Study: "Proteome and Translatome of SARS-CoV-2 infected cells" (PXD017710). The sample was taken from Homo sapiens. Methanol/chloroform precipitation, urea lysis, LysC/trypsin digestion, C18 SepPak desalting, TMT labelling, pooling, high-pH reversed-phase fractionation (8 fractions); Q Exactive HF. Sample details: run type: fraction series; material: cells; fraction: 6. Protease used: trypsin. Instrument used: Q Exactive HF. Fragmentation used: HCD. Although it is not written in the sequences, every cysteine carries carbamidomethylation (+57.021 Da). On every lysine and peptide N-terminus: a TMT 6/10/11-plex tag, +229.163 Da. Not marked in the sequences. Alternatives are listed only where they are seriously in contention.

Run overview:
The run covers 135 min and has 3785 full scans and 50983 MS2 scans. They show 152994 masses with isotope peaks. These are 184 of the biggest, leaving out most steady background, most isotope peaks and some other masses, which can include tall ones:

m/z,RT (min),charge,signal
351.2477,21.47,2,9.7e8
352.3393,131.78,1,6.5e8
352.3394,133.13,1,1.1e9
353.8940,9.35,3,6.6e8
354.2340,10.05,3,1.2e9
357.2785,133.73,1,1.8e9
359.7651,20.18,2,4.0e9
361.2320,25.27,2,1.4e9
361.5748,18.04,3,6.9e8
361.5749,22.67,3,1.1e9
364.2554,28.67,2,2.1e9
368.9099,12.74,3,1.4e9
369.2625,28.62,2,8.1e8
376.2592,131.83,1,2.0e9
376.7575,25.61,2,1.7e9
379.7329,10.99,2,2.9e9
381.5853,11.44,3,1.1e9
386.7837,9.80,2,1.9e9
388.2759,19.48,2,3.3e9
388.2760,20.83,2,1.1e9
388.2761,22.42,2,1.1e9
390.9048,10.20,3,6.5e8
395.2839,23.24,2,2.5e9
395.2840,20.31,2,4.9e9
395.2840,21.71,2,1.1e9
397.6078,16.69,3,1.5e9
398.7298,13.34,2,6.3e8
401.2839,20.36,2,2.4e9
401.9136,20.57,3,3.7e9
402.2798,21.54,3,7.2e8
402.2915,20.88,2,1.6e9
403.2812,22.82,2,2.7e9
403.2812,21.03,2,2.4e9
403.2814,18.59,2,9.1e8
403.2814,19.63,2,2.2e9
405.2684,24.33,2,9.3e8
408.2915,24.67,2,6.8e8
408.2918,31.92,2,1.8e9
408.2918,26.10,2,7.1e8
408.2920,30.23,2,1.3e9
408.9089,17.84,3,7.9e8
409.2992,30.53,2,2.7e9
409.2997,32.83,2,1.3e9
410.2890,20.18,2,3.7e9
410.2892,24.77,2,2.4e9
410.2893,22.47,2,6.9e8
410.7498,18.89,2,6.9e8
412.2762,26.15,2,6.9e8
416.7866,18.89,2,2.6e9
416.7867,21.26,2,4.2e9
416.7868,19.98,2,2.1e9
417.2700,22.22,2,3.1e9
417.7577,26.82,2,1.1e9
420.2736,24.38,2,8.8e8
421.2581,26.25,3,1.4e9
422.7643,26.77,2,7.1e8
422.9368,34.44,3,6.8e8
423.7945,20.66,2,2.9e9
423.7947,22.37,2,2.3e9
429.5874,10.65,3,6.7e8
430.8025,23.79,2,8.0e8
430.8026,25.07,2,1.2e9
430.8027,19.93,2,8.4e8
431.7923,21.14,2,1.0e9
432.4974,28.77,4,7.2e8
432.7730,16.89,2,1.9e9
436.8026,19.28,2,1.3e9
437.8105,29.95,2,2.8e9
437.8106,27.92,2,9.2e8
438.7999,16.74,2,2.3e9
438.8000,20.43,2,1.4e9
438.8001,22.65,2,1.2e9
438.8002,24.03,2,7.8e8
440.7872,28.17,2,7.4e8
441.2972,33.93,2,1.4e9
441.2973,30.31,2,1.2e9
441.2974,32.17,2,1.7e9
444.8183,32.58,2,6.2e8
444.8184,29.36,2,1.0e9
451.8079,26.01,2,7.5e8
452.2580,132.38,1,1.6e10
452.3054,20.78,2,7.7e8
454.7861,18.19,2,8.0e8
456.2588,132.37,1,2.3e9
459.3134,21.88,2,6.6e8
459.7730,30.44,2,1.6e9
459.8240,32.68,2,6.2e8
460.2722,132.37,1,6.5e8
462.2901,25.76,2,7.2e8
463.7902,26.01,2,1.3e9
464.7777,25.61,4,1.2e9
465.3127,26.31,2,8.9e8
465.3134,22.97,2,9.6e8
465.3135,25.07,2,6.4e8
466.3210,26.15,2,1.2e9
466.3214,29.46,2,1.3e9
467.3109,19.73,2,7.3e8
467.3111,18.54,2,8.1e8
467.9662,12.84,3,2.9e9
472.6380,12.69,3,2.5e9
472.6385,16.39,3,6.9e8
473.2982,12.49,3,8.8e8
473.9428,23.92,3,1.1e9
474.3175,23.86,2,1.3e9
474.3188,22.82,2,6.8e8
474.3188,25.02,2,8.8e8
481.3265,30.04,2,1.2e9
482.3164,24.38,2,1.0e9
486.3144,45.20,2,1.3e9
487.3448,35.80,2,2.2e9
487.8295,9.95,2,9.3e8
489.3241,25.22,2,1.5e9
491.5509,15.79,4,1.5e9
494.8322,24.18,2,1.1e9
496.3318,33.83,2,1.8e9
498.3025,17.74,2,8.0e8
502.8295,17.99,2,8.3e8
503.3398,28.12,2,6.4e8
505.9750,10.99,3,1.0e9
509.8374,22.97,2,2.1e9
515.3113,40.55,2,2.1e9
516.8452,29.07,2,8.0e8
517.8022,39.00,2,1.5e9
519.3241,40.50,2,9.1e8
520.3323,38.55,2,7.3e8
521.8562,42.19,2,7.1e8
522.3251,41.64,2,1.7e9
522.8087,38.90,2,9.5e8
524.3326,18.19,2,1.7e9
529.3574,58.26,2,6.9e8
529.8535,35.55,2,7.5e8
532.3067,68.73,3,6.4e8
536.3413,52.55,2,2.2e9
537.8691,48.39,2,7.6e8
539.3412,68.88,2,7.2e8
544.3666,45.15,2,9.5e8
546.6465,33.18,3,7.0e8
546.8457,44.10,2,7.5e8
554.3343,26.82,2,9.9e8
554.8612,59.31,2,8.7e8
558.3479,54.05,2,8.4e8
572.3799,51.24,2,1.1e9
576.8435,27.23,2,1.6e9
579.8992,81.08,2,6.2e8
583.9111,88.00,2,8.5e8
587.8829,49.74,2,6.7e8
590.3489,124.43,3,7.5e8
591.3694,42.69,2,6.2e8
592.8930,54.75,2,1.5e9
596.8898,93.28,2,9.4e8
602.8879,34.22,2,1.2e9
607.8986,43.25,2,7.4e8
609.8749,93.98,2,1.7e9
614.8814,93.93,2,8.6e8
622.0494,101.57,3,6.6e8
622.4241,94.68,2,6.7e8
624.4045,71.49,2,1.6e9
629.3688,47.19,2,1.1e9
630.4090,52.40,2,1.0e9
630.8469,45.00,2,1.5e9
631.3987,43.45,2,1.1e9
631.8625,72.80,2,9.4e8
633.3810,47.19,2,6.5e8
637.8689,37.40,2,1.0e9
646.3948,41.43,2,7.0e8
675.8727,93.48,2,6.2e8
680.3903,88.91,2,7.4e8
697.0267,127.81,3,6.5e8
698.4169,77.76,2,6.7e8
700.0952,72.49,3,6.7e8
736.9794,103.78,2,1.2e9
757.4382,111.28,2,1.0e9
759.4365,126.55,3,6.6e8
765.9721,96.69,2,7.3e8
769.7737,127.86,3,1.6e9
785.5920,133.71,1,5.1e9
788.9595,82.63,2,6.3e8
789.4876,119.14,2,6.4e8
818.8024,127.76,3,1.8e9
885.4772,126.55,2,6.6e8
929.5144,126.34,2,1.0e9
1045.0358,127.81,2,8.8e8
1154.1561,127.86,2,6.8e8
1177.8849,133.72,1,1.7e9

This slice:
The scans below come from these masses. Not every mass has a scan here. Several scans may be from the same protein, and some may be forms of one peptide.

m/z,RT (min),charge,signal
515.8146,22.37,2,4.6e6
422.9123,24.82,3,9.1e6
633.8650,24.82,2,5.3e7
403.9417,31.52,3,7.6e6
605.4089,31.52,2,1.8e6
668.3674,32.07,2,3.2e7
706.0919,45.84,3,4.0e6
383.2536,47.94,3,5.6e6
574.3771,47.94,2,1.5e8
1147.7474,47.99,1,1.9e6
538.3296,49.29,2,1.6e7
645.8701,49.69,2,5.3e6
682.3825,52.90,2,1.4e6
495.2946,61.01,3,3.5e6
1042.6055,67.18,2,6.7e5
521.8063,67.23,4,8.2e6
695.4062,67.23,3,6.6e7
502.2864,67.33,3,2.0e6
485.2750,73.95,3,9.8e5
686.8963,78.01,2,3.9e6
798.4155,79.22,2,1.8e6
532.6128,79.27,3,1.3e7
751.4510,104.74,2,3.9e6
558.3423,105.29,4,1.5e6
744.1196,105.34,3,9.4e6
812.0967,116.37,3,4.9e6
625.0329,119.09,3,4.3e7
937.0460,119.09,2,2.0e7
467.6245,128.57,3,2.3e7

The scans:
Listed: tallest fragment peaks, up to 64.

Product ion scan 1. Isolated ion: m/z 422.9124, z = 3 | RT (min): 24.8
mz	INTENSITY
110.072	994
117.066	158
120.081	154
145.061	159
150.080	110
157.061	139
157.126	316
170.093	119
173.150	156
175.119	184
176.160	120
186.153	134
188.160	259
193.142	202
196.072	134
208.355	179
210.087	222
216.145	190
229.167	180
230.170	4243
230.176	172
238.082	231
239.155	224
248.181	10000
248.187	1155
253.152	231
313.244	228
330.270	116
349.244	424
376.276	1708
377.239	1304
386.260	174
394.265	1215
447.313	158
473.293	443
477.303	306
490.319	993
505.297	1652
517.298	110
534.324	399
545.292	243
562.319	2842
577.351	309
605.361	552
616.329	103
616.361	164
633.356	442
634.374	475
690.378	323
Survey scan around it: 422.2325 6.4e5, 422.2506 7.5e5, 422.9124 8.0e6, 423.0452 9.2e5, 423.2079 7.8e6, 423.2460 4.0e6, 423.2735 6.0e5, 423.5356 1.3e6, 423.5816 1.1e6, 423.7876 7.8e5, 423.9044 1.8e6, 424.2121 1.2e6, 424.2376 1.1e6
Sequences that fit:
1) FQGAGSNK (secure)
What each peak is: 376.28 is y1 | 490.32 is y2 | 577.35 is y3 | 634.37 is y4 | 377.24 is b1 | 505.30 is b2 | 562.32 is b3 | 633.36 is b4 | 690.38 is b5 | 473.29 is y2-17 | 616.36 is y4-18 | 545.29 is b3-17 | 616.33 is b4-17 | 349.24 is a1 | 477.30 is a2 | 534.32 is a3 | 605.36 is a4 | 120.08 is immonium F | 230.17 is tag ion

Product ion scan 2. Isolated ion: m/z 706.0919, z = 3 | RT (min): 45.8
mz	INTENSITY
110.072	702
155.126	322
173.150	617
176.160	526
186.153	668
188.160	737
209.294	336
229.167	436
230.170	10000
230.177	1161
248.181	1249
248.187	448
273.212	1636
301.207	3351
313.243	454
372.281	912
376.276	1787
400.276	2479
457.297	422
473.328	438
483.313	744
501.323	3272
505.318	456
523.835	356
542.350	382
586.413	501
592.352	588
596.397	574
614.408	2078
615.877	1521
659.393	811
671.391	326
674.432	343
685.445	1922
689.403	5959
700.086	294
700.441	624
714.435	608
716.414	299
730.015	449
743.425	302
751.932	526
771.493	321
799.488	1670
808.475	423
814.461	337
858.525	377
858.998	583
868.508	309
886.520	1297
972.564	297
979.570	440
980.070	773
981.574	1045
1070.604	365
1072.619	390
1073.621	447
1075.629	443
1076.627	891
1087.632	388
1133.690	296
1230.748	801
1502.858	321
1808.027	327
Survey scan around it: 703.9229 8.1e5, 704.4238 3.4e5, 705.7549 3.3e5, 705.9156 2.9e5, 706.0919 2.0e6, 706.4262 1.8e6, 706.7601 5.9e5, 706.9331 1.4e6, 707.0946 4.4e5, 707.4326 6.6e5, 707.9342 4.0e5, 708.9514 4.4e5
Sequences that fit:
1) AVTIANSPSKPSEK (secure)
What each peak is: 376.28 is y1 | 505.32 is y2 | 592.35 is y3 | 689.40 is y4 | 523.84 is y5^2+ | 1133.69 is y6 | 1230.75 is y7 | 615.88 is y7^2+ | 659.39 is y8^2+ | 716.41 is y9^2+ | 1502.86 is y10 | 751.93 is y10^2+ | 808.48 is y11^2+ | 859.00 is y12^2+ | 301.21 is b1 | 400.28 is b2 | 501.32 is b3 | 614.41 is b4 | 685.45 is b5 | 799.49 is b6 | 886.52 is b7 | 1070.60 is b9 | 714.44 is b10^2+ | 671.39 is y4-18 | 743.43 is y10-17^2+ | 483.31 is b3-18 | 596.40 is b4-18 | 868.51 is b7-18 | 273.21 is a1 | 372.28 is a2 | 473.33 is a3 | 586.41 is a4 | 771.49 is a6 | 858.53 is a7 | 700.09 is p-18^3+ | 542.35 is int(PSK) | 230.17 is tag ion

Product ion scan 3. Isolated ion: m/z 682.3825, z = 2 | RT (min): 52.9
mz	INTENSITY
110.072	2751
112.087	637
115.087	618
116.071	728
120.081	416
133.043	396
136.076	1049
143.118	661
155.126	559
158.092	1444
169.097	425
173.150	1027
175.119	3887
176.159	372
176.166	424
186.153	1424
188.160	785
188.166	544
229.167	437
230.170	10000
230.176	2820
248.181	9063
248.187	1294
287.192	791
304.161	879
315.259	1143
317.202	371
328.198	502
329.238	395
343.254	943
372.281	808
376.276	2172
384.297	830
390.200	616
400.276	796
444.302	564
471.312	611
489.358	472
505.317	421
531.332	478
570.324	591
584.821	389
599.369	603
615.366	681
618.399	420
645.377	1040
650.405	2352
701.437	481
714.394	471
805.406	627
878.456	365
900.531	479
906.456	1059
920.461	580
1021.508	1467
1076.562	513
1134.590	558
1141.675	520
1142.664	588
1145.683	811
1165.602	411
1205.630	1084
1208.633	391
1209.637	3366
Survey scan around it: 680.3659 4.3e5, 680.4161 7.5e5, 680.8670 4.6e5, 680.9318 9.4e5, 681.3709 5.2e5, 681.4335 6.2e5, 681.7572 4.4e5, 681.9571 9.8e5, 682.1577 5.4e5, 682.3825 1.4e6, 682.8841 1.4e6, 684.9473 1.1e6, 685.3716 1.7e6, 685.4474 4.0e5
Sequences that fit:
1) ITSNCTIGLR (secure)
What each peak is: 175.12 is y1 | 920.46 is y8 | 1021.51 is y9 | 343.25 is b1 | 444.30 is b2 | 531.33 is b3 | 645.38 is b4 | 805.41 is b5 | 906.46 is b6 | 1076.56 is b8 | 158.09 is y1-17 | 328.20 is y3-17 | 315.26 is a1 | 878.46 is a6 | 112.09 is immonium R-17 | 133.04 is immonium C(cam) | 230.17 is tag ion

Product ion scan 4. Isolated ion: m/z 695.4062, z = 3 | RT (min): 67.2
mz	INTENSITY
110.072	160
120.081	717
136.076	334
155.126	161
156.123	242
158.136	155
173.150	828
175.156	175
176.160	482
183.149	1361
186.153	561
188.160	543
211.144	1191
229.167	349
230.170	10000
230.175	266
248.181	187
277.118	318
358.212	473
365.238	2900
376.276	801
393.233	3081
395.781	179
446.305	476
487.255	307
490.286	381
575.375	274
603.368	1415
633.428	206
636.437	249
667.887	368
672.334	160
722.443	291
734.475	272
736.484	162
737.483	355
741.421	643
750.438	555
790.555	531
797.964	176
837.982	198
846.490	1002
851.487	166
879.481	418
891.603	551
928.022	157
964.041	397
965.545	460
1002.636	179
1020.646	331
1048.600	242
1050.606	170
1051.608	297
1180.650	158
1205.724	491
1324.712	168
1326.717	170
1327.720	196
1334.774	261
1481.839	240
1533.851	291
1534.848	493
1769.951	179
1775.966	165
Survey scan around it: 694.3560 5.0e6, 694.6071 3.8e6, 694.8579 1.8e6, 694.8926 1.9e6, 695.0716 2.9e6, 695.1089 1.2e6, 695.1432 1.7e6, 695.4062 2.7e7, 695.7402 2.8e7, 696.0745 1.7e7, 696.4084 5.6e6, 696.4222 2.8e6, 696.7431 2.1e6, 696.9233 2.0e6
Sequences that fit:
1) YPLFEGQETGKK (secure)
What each peak is: 376.28 is y1 | 790.56 is y3 | 395.78 is y3^2+ | 891.60 is y4 | 446.31 is y4^2+ | 1020.65 is y5 | 1205.72 is y7 | 1334.77 is y8 | 667.89 is y8^2+ | 1481.84 is y9 | 741.42 is y9^2+ | 797.96 is y10^2+ | 846.49 is y11^2+ | 393.23 is b1 | 490.29 is b2 | 603.37 is b3 | 750.44 is b4 | 879.48 is b5 | 1002.64 is y5-18 | 837.98 is y11-17^2+ | 365.24 is a1 | 575.38 is a3 | 722.44 is a4 | 851.49 is a5 | 183.15 is int(PL-28) | 211.14 is int(PL) | 277.12 is int(FE) | 358.21 is int(PLF) | 487.26 is int(PLFE) | 672.33 is int(PLFEGQ) | 120.08 is immonium F | 136.08 is immonium Y | 230.17 is tag ion

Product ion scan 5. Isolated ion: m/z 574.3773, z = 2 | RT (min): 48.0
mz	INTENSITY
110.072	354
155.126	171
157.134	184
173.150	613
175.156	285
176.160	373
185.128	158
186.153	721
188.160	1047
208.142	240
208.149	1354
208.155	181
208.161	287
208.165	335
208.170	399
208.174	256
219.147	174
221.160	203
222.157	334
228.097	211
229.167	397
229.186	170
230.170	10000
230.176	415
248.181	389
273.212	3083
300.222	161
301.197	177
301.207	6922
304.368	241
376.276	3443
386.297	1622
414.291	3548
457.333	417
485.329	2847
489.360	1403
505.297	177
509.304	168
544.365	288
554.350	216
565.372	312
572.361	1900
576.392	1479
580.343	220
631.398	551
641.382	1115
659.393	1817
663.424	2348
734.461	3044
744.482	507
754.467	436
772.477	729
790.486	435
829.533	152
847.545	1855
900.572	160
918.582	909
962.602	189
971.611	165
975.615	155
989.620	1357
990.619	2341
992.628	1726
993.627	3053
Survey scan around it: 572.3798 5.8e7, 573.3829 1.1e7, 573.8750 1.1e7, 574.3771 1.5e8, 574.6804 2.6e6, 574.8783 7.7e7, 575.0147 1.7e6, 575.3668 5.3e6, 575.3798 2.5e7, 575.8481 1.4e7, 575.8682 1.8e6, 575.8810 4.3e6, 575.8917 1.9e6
Sequences that fit:
1) AIASSLK (secure)
What each peak is: 376.28 is y1 | 489.36 is y2 | 576.39 is y3 | 663.42 is y4 | 734.46 is y5 | 847.55 is y6 | 301.21 is b1 | 414.29 is b2 | 485.33 is b3 | 572.36 is b4 | 659.39 is b5 | 772.48 is b6 | 829.53 is y6-18 | 554.35 is b4-18 | 641.38 is b5-18 | 754.47 is b6-18 | 273.21 is a1 | 386.30 is a2 | 457.33 is a3 | 544.37 is a4 | 631.40 is a5 | 744.48 is a6 | 565.37 is p-18^2+ | 157.13 is int(IA-28) | 185.13 is int(IA) | 230.17 is tag ion

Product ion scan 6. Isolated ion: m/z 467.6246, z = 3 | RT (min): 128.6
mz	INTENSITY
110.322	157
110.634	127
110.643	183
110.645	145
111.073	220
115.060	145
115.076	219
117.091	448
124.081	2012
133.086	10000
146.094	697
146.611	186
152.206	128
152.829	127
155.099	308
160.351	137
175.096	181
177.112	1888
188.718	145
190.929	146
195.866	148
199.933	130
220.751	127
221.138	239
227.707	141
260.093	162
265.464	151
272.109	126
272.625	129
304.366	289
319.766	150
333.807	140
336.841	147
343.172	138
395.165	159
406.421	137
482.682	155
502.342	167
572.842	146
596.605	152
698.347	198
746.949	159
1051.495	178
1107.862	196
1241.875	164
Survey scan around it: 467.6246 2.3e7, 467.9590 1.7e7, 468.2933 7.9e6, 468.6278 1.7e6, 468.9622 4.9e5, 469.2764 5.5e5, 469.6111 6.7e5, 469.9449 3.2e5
Sequences that fit: unidentified

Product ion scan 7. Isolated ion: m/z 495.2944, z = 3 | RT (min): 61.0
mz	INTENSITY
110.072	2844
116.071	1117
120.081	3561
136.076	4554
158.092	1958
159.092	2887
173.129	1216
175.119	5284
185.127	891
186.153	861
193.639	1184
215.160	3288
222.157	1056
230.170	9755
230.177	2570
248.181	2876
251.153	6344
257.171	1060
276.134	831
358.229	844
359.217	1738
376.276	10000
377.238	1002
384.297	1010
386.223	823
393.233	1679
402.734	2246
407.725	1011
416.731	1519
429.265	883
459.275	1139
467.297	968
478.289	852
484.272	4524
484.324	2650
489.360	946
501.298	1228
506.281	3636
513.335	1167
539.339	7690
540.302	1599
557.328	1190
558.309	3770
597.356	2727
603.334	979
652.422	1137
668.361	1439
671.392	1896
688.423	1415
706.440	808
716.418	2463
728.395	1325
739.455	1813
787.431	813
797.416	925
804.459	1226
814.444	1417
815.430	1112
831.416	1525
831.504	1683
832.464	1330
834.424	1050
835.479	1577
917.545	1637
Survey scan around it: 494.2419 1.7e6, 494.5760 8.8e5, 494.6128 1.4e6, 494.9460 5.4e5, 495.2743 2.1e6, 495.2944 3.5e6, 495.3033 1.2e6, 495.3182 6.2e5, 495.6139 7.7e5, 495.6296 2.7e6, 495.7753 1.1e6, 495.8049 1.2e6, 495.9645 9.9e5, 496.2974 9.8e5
Sequences that fit:
1) RDIMSIYK (secure)
What each peak is: 376.28 is y1 | 539.34 is y2 | 652.42 is y3 | 739.46 is y4 | 193.64 is b1^2+ | 501.30 is b2 | 251.15 is b2^2+ | 416.73 is b5^2+ | 484.27 is b2-17 | 597.36 is b3-17 | 728.40 is b4-17 | 814.44 is b5-18 | 815.43 is b5-17 | 407.73 is b5-18^2+ | 136.08 is immonium Y | 230.17 is tag ion

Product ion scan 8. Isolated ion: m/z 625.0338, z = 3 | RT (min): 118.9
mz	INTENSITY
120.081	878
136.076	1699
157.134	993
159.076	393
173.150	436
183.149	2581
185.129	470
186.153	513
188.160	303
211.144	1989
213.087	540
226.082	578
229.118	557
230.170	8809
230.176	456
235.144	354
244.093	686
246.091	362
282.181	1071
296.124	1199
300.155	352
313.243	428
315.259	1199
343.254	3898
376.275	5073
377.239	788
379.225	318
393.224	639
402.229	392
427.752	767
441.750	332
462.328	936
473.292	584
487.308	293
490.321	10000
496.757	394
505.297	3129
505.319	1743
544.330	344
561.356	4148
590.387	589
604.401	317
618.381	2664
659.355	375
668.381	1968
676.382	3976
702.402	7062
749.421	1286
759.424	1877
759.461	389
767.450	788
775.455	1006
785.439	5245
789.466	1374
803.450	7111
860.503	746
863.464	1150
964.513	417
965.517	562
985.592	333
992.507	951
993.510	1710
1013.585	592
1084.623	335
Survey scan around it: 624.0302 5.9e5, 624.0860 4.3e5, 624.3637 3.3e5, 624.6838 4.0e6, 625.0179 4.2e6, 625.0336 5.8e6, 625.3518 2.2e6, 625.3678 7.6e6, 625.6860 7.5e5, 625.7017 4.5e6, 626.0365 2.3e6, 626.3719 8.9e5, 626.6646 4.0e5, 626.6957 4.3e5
Sequences that fit:
1) LFPDTPLALDANK (secure)
What each peak is: 376.28 is y1 | 561.36 is y3 | 676.38 is y4 | 789.47 is y5 | 860.50 is y6 | 343.25 is b1 | 490.32 is b2 | 702.40 is b4 | 803.45 is b5 | 1013.59 is b7 | 1084.62 is b8 | 473.29 is y2-17 | 544.33 is y3-17 | 659.36 is y4-17 | 785.44 is b5-18 | 315.26 is a1 | 462.33 is a2 | 775.46 is a5 | 985.59 is a7 | 157.13 is int(LA-28) | 183.15 is int(PL-28) | 185.13 is int(LA) | 211.14 is int(PL) | 213.09 is int(PD) | 229.12 is int(LD) | 282.18 is int(PLA) | 300.16 is int(ALD) | 120.08 is immonium F | 230.17 is tag ion

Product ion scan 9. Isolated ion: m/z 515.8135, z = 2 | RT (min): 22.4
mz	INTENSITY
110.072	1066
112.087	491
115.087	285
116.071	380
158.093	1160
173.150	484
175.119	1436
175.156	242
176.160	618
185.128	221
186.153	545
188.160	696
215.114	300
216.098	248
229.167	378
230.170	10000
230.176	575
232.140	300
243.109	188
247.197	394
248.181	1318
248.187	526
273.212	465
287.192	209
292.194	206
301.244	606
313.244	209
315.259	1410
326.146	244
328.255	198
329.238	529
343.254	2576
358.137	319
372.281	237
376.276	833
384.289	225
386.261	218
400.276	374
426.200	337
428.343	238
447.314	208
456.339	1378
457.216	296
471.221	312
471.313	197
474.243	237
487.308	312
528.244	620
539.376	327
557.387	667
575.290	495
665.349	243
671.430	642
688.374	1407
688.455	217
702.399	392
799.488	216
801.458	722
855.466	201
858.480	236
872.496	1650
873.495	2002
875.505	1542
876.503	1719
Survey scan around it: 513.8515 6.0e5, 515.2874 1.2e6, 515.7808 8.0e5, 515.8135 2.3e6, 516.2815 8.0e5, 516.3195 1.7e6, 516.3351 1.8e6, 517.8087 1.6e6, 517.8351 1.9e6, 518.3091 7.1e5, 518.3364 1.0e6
Sequences that fit:
1) LITNQGR (secure)
What each peak is: 175.12 is y1 | 232.14 is y2 | 474.24 is y4 | 575.29 is y5 | 688.37 is y6 | 343.25 is b1 | 456.34 is b2 | 557.39 is b3 | 671.43 is b4 | 799.49 is b5 | 158.09 is y1-17 | 215.11 is y2-17 | 457.22 is y4-17 | 539.38 is b3-18 | 315.26 is a1 | 428.34 is a2 | 112.09 is immonium R-17 | 230.17 is tag ion

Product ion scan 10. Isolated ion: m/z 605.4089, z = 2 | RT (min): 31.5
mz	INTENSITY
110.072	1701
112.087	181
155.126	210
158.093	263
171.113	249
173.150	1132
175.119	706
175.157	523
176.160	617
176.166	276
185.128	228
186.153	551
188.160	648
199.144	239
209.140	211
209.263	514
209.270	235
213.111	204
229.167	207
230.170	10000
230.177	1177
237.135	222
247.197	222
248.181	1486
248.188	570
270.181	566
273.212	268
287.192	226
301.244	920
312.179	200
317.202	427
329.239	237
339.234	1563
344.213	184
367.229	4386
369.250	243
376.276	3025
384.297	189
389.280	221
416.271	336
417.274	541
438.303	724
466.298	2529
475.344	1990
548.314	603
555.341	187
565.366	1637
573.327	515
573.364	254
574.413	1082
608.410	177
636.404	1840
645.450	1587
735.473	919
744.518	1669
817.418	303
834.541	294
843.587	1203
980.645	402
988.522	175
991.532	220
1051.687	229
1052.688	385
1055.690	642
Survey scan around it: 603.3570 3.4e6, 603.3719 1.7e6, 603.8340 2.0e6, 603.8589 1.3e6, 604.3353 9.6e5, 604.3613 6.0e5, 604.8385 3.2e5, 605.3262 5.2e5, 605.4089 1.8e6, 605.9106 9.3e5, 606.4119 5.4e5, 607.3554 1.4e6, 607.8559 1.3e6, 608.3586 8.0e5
Sequences that fit:
1) HVVAVVK (secure)
What each peak is: 376.28 is y1 | 475.34 is y2 | 574.41 is y3 | 645.45 is y4 | 744.52 is y5 | 843.59 is y6 | 367.23 is b1 | 466.30 is b2 | 565.37 is b3 | 636.40 is b4 | 735.47 is b5 | 834.54 is b6 | 339.23 is a1 | 438.30 is a2 | 608.41 is a4 | 171.11 is int(VA) | 199.14 is int(VV) | 270.18 is int(VVA) | 369.25 is int(VVAV) | 110.07 is immonium H | 230.17 is tag ion

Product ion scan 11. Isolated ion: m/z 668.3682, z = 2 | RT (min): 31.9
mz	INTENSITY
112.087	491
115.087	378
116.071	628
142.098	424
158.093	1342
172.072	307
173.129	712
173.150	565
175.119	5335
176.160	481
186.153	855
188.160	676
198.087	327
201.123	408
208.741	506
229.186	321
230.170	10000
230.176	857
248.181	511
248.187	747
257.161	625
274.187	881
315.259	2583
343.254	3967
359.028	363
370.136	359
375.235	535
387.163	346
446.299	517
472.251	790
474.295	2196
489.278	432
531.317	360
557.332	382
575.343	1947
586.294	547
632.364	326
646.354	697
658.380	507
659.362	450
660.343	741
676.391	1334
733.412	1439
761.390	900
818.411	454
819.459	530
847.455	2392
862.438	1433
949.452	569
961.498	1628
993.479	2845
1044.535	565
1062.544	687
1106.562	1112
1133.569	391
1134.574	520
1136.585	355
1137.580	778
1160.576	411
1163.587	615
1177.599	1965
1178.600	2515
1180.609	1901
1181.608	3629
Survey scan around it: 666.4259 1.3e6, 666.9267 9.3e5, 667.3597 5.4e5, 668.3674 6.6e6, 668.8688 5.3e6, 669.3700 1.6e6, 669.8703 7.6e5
Sequences that fit:
1) LMTTGNNTVR (secure)
What each peak is: 175.12 is y1 | 274.19 is y2 | 375.24 is y3 | 489.28 is y4 | 660.34 is y6 | 761.39 is y7 | 862.44 is y8 | 993.48 is y9 | 343.25 is b1 | 474.30 is b2 | 575.34 is b3 | 676.39 is b4 | 733.41 is b5 | 847.46 is b6 | 961.50 is b7 | 1062.54 is b8 | 158.09 is y1-17 | 257.16 is y2-17 | 472.25 is y4-17 | 586.29 is y5-17 | 557.33 is b3-18 | 658.38 is b4-18 | 1044.54 is b8-18 | 315.26 is a1 | 446.30 is a2 | 819.46 is a6 | 659.36 is p-18^2+ | 172.07 is int(GN) | 173.13 is int(TV-28) | 201.12 is int(TV) | 387.16 is int(TGNN) | 112.09 is immonium R-17 | 230.17 is tag ion

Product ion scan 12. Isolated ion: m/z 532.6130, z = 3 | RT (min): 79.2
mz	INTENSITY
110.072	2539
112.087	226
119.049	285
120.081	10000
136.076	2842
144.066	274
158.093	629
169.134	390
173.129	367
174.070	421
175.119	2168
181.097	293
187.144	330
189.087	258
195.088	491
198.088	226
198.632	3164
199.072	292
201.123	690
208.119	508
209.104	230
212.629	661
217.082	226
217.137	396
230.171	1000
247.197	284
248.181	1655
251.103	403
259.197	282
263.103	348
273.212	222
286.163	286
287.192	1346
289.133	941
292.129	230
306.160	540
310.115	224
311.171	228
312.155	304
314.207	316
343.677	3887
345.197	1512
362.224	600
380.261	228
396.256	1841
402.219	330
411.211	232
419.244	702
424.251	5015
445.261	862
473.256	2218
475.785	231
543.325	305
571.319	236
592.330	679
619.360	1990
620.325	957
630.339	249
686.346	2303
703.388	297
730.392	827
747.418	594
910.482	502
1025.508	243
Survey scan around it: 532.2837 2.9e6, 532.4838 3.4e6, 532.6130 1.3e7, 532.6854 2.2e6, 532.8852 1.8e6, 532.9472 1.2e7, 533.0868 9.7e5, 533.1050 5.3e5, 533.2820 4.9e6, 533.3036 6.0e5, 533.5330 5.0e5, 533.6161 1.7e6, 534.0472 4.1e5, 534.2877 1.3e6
Sequences that fit:
1) GHFDYQSLLMR (secure)
What each peak is: 175.12 is y1 | 306.16 is y2 | 419.24 is y3 | 619.36 is y5 | 747.42 is y6 | 910.48 is y7 | 1025.51 is y8 | 287.19 is b1 | 424.25 is b2 | 212.63 is b2^2+ | 571.32 is b3 | 286.16 is b3^2+ | 686.35 is b4 | 343.68 is b4^2+ | 158.09 is y1-17 | 289.13 is y2-17 | 402.22 is y3-17 | 730.39 is y6-17 | 259.20 is a1 | 396.26 is a2 | 543.33 is a3 | 173.13 is int(SL-28) | 201.12 is int(SL) | 263.10 is int(FD) | 292.13 is int(YQ) | 314.21 is int(SLL) | 110.07 is immonium H | 112.09 is immonium R-17 | 120.08 is immonium F | 136.08 is immonium Y | 230.17 is tag ion

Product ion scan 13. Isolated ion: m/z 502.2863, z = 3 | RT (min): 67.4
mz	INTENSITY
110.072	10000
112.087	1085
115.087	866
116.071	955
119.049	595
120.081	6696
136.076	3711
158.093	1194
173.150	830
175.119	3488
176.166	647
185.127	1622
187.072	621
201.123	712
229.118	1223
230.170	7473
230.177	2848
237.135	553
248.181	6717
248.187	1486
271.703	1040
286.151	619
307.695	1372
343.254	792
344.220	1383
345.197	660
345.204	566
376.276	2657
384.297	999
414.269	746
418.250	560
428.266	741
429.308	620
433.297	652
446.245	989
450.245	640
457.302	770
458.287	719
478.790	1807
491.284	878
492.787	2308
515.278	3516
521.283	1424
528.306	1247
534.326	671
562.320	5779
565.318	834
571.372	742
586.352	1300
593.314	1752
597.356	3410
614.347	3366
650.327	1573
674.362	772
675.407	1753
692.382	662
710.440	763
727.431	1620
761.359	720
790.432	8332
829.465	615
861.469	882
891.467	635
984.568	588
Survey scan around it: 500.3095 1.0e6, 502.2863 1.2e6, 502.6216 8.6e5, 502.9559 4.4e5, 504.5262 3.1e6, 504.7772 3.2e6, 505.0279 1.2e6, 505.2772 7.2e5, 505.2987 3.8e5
Sequences that fit:
1) LRDLQEAFQR (secure)
What each peak is: 175.12 is y1 | 450.25 is y3 | 521.28 is y4 | 650.33 is y5 | 891.47 is y7 | 343.25 is b1 | 307.70 is b3^2+ | 428.27 is b5^2+ | 984.57 is b6 | 492.79 is b6^2+ | 528.31 is b7^2+ | 158.09 is y1-17 | 286.15 is y2-17 | 761.36 is y6-17 | 597.36 is b3-17 | 710.44 is b4-17 | 112.09 is immonium R-17 | 120.08 is immonium F | 230.17 is tag ion

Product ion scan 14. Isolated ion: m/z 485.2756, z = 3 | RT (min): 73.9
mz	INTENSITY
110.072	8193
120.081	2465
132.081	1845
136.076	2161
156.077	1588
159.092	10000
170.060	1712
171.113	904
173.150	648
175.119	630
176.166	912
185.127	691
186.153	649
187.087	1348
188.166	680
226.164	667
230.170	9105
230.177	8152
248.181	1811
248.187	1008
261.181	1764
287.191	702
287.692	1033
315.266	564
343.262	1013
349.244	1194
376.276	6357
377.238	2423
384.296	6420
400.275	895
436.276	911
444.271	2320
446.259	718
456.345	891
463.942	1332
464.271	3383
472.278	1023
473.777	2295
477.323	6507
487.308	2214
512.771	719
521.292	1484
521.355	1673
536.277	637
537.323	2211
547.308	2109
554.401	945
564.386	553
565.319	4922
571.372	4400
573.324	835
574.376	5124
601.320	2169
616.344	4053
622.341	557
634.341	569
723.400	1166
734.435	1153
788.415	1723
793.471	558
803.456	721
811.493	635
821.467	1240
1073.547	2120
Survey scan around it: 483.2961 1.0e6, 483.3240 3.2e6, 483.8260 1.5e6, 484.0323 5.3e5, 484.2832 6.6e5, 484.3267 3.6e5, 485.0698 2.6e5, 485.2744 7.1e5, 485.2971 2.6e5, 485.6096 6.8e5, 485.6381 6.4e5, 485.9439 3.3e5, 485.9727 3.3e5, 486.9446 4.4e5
Sequences that fit:
1) FSTWEPTK (secure)
What each peak is: 376.28 is y1 | 477.32 is y2 | 574.38 is y3 | 287.69 is y3^2+ | 377.24 is b1 | 464.27 is b2 | 565.32 is b3 | 446.26 is b2-18 | 547.31 is b3-18 | 349.24 is a1 | 436.28 is a2 | 537.32 is a3 | 120.08 is immonium F | 159.09 is immonium W | 230.17 is tag ion

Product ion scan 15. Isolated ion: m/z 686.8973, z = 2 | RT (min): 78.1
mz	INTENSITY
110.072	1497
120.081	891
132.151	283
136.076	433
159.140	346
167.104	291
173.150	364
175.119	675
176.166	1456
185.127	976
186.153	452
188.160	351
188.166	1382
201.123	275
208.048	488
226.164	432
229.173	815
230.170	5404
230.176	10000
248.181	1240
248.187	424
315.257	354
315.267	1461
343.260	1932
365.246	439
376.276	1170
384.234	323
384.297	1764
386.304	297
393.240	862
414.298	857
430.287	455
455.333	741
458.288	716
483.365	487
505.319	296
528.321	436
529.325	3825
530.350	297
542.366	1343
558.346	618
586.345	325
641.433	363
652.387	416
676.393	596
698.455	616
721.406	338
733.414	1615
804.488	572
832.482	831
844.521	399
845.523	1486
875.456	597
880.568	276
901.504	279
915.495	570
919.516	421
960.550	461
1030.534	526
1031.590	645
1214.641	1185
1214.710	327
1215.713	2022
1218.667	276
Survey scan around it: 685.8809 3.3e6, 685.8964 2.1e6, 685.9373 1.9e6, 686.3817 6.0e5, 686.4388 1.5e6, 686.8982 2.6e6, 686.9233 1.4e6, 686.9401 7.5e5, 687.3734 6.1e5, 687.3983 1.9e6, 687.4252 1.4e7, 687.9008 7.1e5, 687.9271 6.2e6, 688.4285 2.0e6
Sequences that fit:
1) LSQYFEK (probable)
What each peak is: 376.28 is y1 | 505.32 is y2 | 652.39 is y3 | 1030.53 is y6 | 430.29 is b2 | 558.35 is b3 | 721.41 is b4 | 315.26 is a1 | 530.35 is a3 | 120.08 is immonium F | 136.08 is immonium Y | 230.17 is tag ion

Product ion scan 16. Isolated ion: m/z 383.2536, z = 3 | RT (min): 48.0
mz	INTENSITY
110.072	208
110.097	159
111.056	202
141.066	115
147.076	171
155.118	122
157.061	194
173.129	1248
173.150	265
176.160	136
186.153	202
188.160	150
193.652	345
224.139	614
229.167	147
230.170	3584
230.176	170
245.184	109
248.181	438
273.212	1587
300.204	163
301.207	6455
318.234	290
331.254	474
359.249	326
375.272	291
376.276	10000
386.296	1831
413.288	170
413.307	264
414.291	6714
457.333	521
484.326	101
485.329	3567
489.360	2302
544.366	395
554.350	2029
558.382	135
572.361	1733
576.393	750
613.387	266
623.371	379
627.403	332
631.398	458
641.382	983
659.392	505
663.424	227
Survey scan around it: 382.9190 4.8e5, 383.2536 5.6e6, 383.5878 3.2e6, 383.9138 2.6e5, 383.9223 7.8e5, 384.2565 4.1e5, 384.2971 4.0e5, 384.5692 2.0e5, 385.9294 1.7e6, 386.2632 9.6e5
The same neutral mass as scan 5, in a different charge state and at about the same time. Recurring here: scan 5's b2, b3, b4, b5, y1, y2, y3 and y4.
Sequences that fit:
1) AIASSLK (secure)
What each peak is: 376.28 is y1 | 489.36 is y2 | 245.18 is y2^2+ | 576.39 is y3 | 663.42 is y4 | 301.21 is b1 | 414.29 is b2 | 485.33 is b3 | 572.36 is b4 | 659.39 is b5 | 359.25 is y1-17 | 558.38 is y3-18 | 554.35 is b4-18 | 641.38 is b5-18 | 273.21 is a1 | 386.30 is a2 | 457.33 is a3 | 544.37 is a4 | 631.40 is a5 | 230.17 is tag ion

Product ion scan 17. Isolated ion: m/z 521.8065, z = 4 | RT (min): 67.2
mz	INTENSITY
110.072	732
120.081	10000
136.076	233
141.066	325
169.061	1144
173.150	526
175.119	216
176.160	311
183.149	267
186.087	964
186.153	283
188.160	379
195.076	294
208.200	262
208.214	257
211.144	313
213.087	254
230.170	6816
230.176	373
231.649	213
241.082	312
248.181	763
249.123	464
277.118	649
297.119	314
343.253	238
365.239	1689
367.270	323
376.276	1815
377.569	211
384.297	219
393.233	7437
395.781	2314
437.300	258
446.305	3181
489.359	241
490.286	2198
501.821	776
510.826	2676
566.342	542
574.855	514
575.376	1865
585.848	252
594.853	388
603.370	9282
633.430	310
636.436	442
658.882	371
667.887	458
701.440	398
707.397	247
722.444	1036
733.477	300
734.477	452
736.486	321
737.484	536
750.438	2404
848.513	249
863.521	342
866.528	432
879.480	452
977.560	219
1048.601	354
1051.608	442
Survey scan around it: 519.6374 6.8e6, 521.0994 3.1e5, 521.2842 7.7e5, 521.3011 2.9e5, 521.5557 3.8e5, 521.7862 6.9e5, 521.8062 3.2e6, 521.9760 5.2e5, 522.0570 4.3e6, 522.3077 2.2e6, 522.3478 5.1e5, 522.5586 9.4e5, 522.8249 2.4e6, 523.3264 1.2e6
The same neutral mass as scan 4, in a different charge state and at about the same time. Recurring here: that scan's b2, b3, b4, b5, y1, y3^2+, y4^2+ and y8^2+.
Sequences that fit:
1) YPLFEGQETGKK (secure)
What each peak is: 376.28 is y1 | 367.27 is y2^2+ | 395.78 is y3^2+ | 446.31 is y4^2+ | 510.83 is y5^2+ | 574.86 is y6^2+ | 667.89 is y8^2+ | 393.23 is b1 | 490.29 is b2 | 603.37 is b3 | 750.44 is b4 | 879.48 is b5 | 437.30 is y4-18^2+ | 501.82 is y5-18^2+ | 566.34 is y6-17^2+ | 594.85 is y7-17^2+ | 658.88 is y8-18^2+ | 365.24 is a1 | 575.38 is a3 | 722.44 is a4 | 183.15 is int(PL-28) | 186.09 is int(GQ) | 211.14 is int(PL) | 249.12 is int(FE-28) | 277.12 is int(FE) | 120.08 is immonium F | 136.08 is immonium Y | 230.17 is tag ion

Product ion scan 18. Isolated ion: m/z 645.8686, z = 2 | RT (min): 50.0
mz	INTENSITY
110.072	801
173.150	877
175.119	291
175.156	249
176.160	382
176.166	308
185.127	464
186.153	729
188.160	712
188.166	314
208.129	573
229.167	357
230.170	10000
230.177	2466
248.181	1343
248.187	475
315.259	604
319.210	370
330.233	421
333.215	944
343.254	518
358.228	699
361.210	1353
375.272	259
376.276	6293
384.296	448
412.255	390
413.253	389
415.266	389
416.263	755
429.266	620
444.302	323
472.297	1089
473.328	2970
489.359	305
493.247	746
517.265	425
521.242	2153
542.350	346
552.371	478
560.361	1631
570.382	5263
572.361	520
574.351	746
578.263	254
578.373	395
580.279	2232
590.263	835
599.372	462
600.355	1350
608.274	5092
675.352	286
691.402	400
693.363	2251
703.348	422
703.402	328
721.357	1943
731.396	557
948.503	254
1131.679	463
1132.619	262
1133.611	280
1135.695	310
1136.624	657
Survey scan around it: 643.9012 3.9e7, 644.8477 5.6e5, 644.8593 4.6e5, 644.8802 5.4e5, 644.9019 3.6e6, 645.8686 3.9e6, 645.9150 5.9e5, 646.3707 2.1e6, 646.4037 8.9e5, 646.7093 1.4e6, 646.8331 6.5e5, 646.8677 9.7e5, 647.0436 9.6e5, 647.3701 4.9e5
Sequences that fit:
1) MCSIPPK (secure)
What each peak is: 376.28 is y1 | 473.33 is y2 | 570.38 is y3 | 361.21 is b1 | 521.24 is b2 | 608.27 is b3 | 721.36 is b4 | 552.37 is y3-18 | 590.26 is b3-18 | 703.35 is b4-18 | 333.22 is a1 | 493.25 is a2 | 580.28 is a3 | 693.36 is a4 | 230.17 is tag ion

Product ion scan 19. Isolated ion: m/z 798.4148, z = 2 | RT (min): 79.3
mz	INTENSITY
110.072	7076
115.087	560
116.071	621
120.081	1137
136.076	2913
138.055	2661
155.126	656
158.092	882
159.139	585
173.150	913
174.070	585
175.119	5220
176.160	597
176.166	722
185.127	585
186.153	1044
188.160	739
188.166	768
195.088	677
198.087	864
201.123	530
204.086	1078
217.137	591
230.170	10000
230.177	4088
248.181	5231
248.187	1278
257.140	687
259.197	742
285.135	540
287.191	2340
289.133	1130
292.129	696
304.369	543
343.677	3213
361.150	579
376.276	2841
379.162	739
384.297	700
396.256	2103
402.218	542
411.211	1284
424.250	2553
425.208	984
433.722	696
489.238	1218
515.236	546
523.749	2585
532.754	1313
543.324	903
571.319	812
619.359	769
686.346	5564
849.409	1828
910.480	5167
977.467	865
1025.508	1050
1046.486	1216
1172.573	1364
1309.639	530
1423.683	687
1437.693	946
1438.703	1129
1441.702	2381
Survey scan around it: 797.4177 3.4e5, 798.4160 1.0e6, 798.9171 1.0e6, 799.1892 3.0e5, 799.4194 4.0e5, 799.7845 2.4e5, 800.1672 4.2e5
Same neutral mass as scan 12, in a different charge state and at about the same time. Recurring here: that scan's b1, b2, b3, b4, y1, y5, y7 and y8.
Sequences that fit:
1) GHFDYQSLLMR (secure)
What each peak is: 175.12 is y1 | 619.36 is y5 | 910.48 is y7 | 1025.51 is y8 | 1172.57 is y9 | 1309.64 is y10 | 287.19 is b1 | 424.25 is b2 | 571.32 is b3 | 686.35 is b4 | 849.41 is b5 | 425.21 is b5^2+ | 977.47 is b6 | 489.24 is b6^2+ | 532.75 is b7^2+ | 158.09 is y1-17 | 289.13 is y2-17 | 402.22 is y3-17 | 1046.49 is b7-18 | 523.75 is b7-18^2+ | 259.20 is a1 | 396.26 is a2 | 543.32 is a3 | 201.12 is int(SL) | 257.14 is int(HF-28) | 285.14 is int(HF) | 292.13 is int(YQ) | 361.15 is int(YQS-18) | 379.16 is int(YQS) | 110.07 is immonium H | 120.08 is immonium F | 136.08 is immonium Y | 230.17 is tag ion

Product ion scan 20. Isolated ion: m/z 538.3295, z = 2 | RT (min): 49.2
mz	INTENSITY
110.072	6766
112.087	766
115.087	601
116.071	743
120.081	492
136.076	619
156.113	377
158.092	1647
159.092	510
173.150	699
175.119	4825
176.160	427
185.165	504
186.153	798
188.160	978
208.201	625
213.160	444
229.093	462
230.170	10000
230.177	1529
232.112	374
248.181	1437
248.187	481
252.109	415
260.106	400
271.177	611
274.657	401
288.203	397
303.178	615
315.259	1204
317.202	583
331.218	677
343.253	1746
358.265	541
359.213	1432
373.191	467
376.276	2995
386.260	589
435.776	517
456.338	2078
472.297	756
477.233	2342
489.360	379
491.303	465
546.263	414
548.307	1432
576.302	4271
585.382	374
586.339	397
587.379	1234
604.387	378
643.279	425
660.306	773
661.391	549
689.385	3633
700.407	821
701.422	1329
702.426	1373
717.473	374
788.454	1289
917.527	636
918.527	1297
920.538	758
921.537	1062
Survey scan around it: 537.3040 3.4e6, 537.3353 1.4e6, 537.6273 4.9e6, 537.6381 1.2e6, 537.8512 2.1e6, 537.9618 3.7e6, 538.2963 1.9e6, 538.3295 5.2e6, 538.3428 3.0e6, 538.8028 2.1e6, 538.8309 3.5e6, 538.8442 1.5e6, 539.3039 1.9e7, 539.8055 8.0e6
Sequences that fit:
1) SCVIVIR (uncertain)
2) SCVIVLR (uncertain)
Mass alone cannot separate the I and L versions.
What each peak is, taking the likeliest candidate: 175.12 is y1 | 288.20 is y2 | 317.20 is b1 | 477.23 is b2 | 576.30 is b3 | 689.39 is b4 | 788.45 is b5 | 158.09 is y1-17 | 271.18 is y2-17 | 548.31 is a3 | 661.39 is a4 | 373.19 is int(CVI) | 112.09 is immonium R-17 | 230.17 is tag ion

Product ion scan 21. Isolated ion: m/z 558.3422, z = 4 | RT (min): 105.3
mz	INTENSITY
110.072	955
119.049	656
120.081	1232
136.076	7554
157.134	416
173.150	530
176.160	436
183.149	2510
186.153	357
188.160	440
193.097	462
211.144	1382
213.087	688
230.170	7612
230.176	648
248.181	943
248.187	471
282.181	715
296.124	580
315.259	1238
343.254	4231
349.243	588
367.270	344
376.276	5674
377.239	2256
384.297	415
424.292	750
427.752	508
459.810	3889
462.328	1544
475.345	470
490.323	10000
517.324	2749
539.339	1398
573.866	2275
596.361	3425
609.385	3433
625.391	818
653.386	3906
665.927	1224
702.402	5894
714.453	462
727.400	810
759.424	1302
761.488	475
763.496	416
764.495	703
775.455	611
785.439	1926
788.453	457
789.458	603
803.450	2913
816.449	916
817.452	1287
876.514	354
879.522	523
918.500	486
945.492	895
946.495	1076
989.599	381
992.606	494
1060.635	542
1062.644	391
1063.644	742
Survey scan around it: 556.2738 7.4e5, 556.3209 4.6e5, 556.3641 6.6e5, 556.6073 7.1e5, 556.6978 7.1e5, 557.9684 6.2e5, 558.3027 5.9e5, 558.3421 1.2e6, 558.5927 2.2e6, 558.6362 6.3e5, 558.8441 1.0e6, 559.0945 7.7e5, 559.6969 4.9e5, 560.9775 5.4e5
Relative to scan 8, this peptide measures about 357.26 Da heavier. Recurring here: that scan's b1, b2, b4, b5 and y1.
Sequences that fit:
1) LFPDTPLALDANKK (secure)
What each peak is: 376.28 is y1 | 367.27 is y2^2+ | 424.29 is y3^2+ | 459.81 is y4^2+ | 517.32 is y5^2+ | 573.87 is y6^2+ | 609.39 is y7^2+ | 665.93 is y8^2+ | 714.45 is y9^2+ | 343.25 is b1 | 490.32 is b2 | 702.40 is b4 | 803.45 is b5 | 785.44 is b5-18 | 315.26 is a1 | 462.33 is a2 | 775.46 is a5 | 183.15 is int(PL-28) | 211.14 is int(PL) | 213.09 is int(PD) | 282.18 is int(PLA) | 120.08 is immonium F | 230.17 is tag ion
Another precursor seems to contribute: FLYYEMGYK (3+), giving 539.34 is y2 | 596.36 is y3 | 653.39 is b3 | 727.40 is y4 | 816.45 is b4 | 945.49 is b5

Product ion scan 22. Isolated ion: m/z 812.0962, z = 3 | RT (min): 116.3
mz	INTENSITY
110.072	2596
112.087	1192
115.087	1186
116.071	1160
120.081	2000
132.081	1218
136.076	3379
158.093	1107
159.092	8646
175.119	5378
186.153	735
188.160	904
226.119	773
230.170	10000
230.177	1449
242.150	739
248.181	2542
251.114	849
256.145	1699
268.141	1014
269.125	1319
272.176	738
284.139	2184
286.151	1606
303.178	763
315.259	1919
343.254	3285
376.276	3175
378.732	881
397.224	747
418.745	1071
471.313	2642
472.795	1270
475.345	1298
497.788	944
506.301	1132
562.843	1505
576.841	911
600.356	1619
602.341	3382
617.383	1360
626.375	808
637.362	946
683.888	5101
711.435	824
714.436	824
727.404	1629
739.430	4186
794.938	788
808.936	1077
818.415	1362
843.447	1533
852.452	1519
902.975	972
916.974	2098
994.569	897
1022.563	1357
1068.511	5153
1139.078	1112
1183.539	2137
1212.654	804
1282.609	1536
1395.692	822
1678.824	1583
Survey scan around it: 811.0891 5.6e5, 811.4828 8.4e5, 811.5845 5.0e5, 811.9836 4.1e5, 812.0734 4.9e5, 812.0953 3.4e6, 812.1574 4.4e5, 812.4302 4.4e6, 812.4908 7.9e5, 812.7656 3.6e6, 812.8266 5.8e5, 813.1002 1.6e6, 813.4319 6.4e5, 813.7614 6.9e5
Sequences that fit:
1) LQERPWLVDSYSEWLQR (secure)
What each peak is: 175.12 is y1 | 303.18 is y2 | 602.34 is y4 | 818.42 is y6 | 1068.51 is y8 | 1183.54 is y9 | 1282.61 is y10 | 1395.69 is y11 | 1678.82 is y13 | 343.25 is b1 | 471.31 is b2 | 600.36 is b3 | 378.73 is b4^2+ | 576.84 is b7^2+ | 626.38 is b8^2+ | 683.89 is b9^2+ | 727.40 is b10^2+ | 808.94 is b11^2+ | 852.45 is b12^2+ | 916.97 is b13^2+ | 158.09 is y1-17 | 286.15 is y2-17 | 739.43 is b4-17 | 418.75 is b5-17^2+ | 1022.56 is b6-17 | 843.45 is b12-18^2+ | 315.26 is a1 | 242.15 is int(LQ) | 256.15 is int(PW-28) | 284.14 is int(PW) | 397.22 is int(PWL) | 112.09 is immonium R-17 | 136.08 is immonium Y | 159.09 is immonium W | 230.17 is tag ion

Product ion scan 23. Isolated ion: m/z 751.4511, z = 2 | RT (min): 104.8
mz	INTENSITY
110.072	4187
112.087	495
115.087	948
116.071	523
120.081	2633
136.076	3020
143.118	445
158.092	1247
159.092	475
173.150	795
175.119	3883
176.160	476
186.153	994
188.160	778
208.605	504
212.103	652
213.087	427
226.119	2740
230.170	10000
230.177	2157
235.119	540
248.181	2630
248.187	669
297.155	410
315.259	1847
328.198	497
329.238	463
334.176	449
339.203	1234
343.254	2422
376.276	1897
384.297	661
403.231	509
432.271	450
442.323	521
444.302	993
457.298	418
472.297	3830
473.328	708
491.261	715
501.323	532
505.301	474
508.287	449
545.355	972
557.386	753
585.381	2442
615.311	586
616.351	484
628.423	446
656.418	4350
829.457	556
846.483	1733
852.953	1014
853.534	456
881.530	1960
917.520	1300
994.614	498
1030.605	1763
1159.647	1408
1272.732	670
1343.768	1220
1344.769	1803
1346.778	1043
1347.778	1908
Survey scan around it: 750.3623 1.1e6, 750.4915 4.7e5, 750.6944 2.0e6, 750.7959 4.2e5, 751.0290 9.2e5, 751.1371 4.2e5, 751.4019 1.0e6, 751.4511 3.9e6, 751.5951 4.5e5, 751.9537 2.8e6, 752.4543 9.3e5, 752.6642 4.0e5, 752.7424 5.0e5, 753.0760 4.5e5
Sequences that fit:
1) LEIAPQIYGLR (secure)
What each peak is: 175.12 is y1 | 508.29 is y4 | 846.48 is y7 | 917.52 is y8 | 1030.61 is y9 | 1159.65 is y10 | 343.25 is b1 | 472.30 is b2 | 585.38 is b3 | 656.42 is b4 | 881.53 is b6 | 994.61 is b7 | 158.09 is y1-17 | 328.20 is y3-17 | 491.26 is y4-17 | 829.46 is y7-17 | 315.26 is a1 | 444.30 is a2 | 557.39 is a3 | 628.42 is a4 | 853.53 is a6 | 226.12 is int(PQ) | 297.16 is int(APQ) | 334.18 is int(IYG) | 339.20 is int(PQI) | 112.09 is immonium R-17 | 136.08 is immonium Y | 230.17 is tag ion

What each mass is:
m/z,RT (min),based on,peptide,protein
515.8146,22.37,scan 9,LITNQGR,BLTP3A
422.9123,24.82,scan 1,FQGAGSNK,ILF3
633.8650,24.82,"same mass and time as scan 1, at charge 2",FQGAGSNK,ILF3
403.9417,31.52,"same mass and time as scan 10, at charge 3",HVVAVVK,DCAF13
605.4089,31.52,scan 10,HVVAVVK,DCAF13
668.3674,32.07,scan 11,LMTTGNNTVR,UBE2Z
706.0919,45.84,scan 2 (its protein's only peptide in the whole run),AVTIANSPSKPSEK,SRFBP1 (rests on one peptide)
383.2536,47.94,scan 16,AIASSLK,ATP5PD
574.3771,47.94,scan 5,AIASSLK,ATP5PD
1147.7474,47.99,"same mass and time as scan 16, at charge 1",AIASSLK,ATP5PD
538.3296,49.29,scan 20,SCVIVIR (I or L uncertain),ILF3 (or a close relative)
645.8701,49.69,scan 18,MCSIPPK,CARHSP1
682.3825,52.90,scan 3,ITSNCTIGLR,USP22
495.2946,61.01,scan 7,RDIMSIYK,UBE2Z
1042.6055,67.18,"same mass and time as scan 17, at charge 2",YPLFEGQETGKK,GARS1
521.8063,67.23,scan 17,YPLFEGQETGKK,GARS1
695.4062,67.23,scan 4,YPLFEGQETGKK,GARS1
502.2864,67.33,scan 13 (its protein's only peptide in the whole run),LRDLQEAFQR,CHMP7 (rests on one peptide)
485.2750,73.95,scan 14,FSTWEPTK,USP22
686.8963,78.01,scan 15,LSQYFEK,BLTP3A
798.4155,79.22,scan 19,GHFDYQSLLMR,UBE2Z
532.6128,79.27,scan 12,GHFDYQSLLMR,UBE2Z
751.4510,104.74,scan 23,LEIAPQIYGLR,TBC1D5
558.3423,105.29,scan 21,LFPDTPLALDANKK,ILF3
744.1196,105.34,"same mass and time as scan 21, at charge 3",LFPDTPLALDANKK,ILF3
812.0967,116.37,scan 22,LQERPWLVDSYSEWLQR,PANK4
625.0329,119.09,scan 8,LFPDTPLALDANK,ILF3
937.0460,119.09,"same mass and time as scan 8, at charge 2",LFPDTPLALDANK,ILF3
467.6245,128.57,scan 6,unknown,-

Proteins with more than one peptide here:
- Scans 1, 8, 20 and 21: 4 peptides of Interleukin enhancer-binding factor 3 (ILF3, Q12906). These scans cover residues 225-231, 566-573 and 588-601 of its 894 residues. 1 of the peptides could also come from a close relative.
- Scans 3 and 14: 2 peptides of Ubiquitin carboxyl-terminal hydrolase 22 (USP22, Q9UPT9). These scans cover residues 145-152 and 167-176 of its 525 residues.
- Scans 7, 11, 12 and 19: 3 peptides of Ubiquitin-conjugating enzyme E2 Z (UBE2Z, Q9H832). These scans cover residues 106-113, 167-176 and 306-316 of its 354 residues.
- Scans 9 and 15: 2 peptides of Bridge-like lipid transfer protein family member 3A (BLTP3A, Q6BDS2). These scans cover residues 209-215 and 310-316 of its 1440 residues.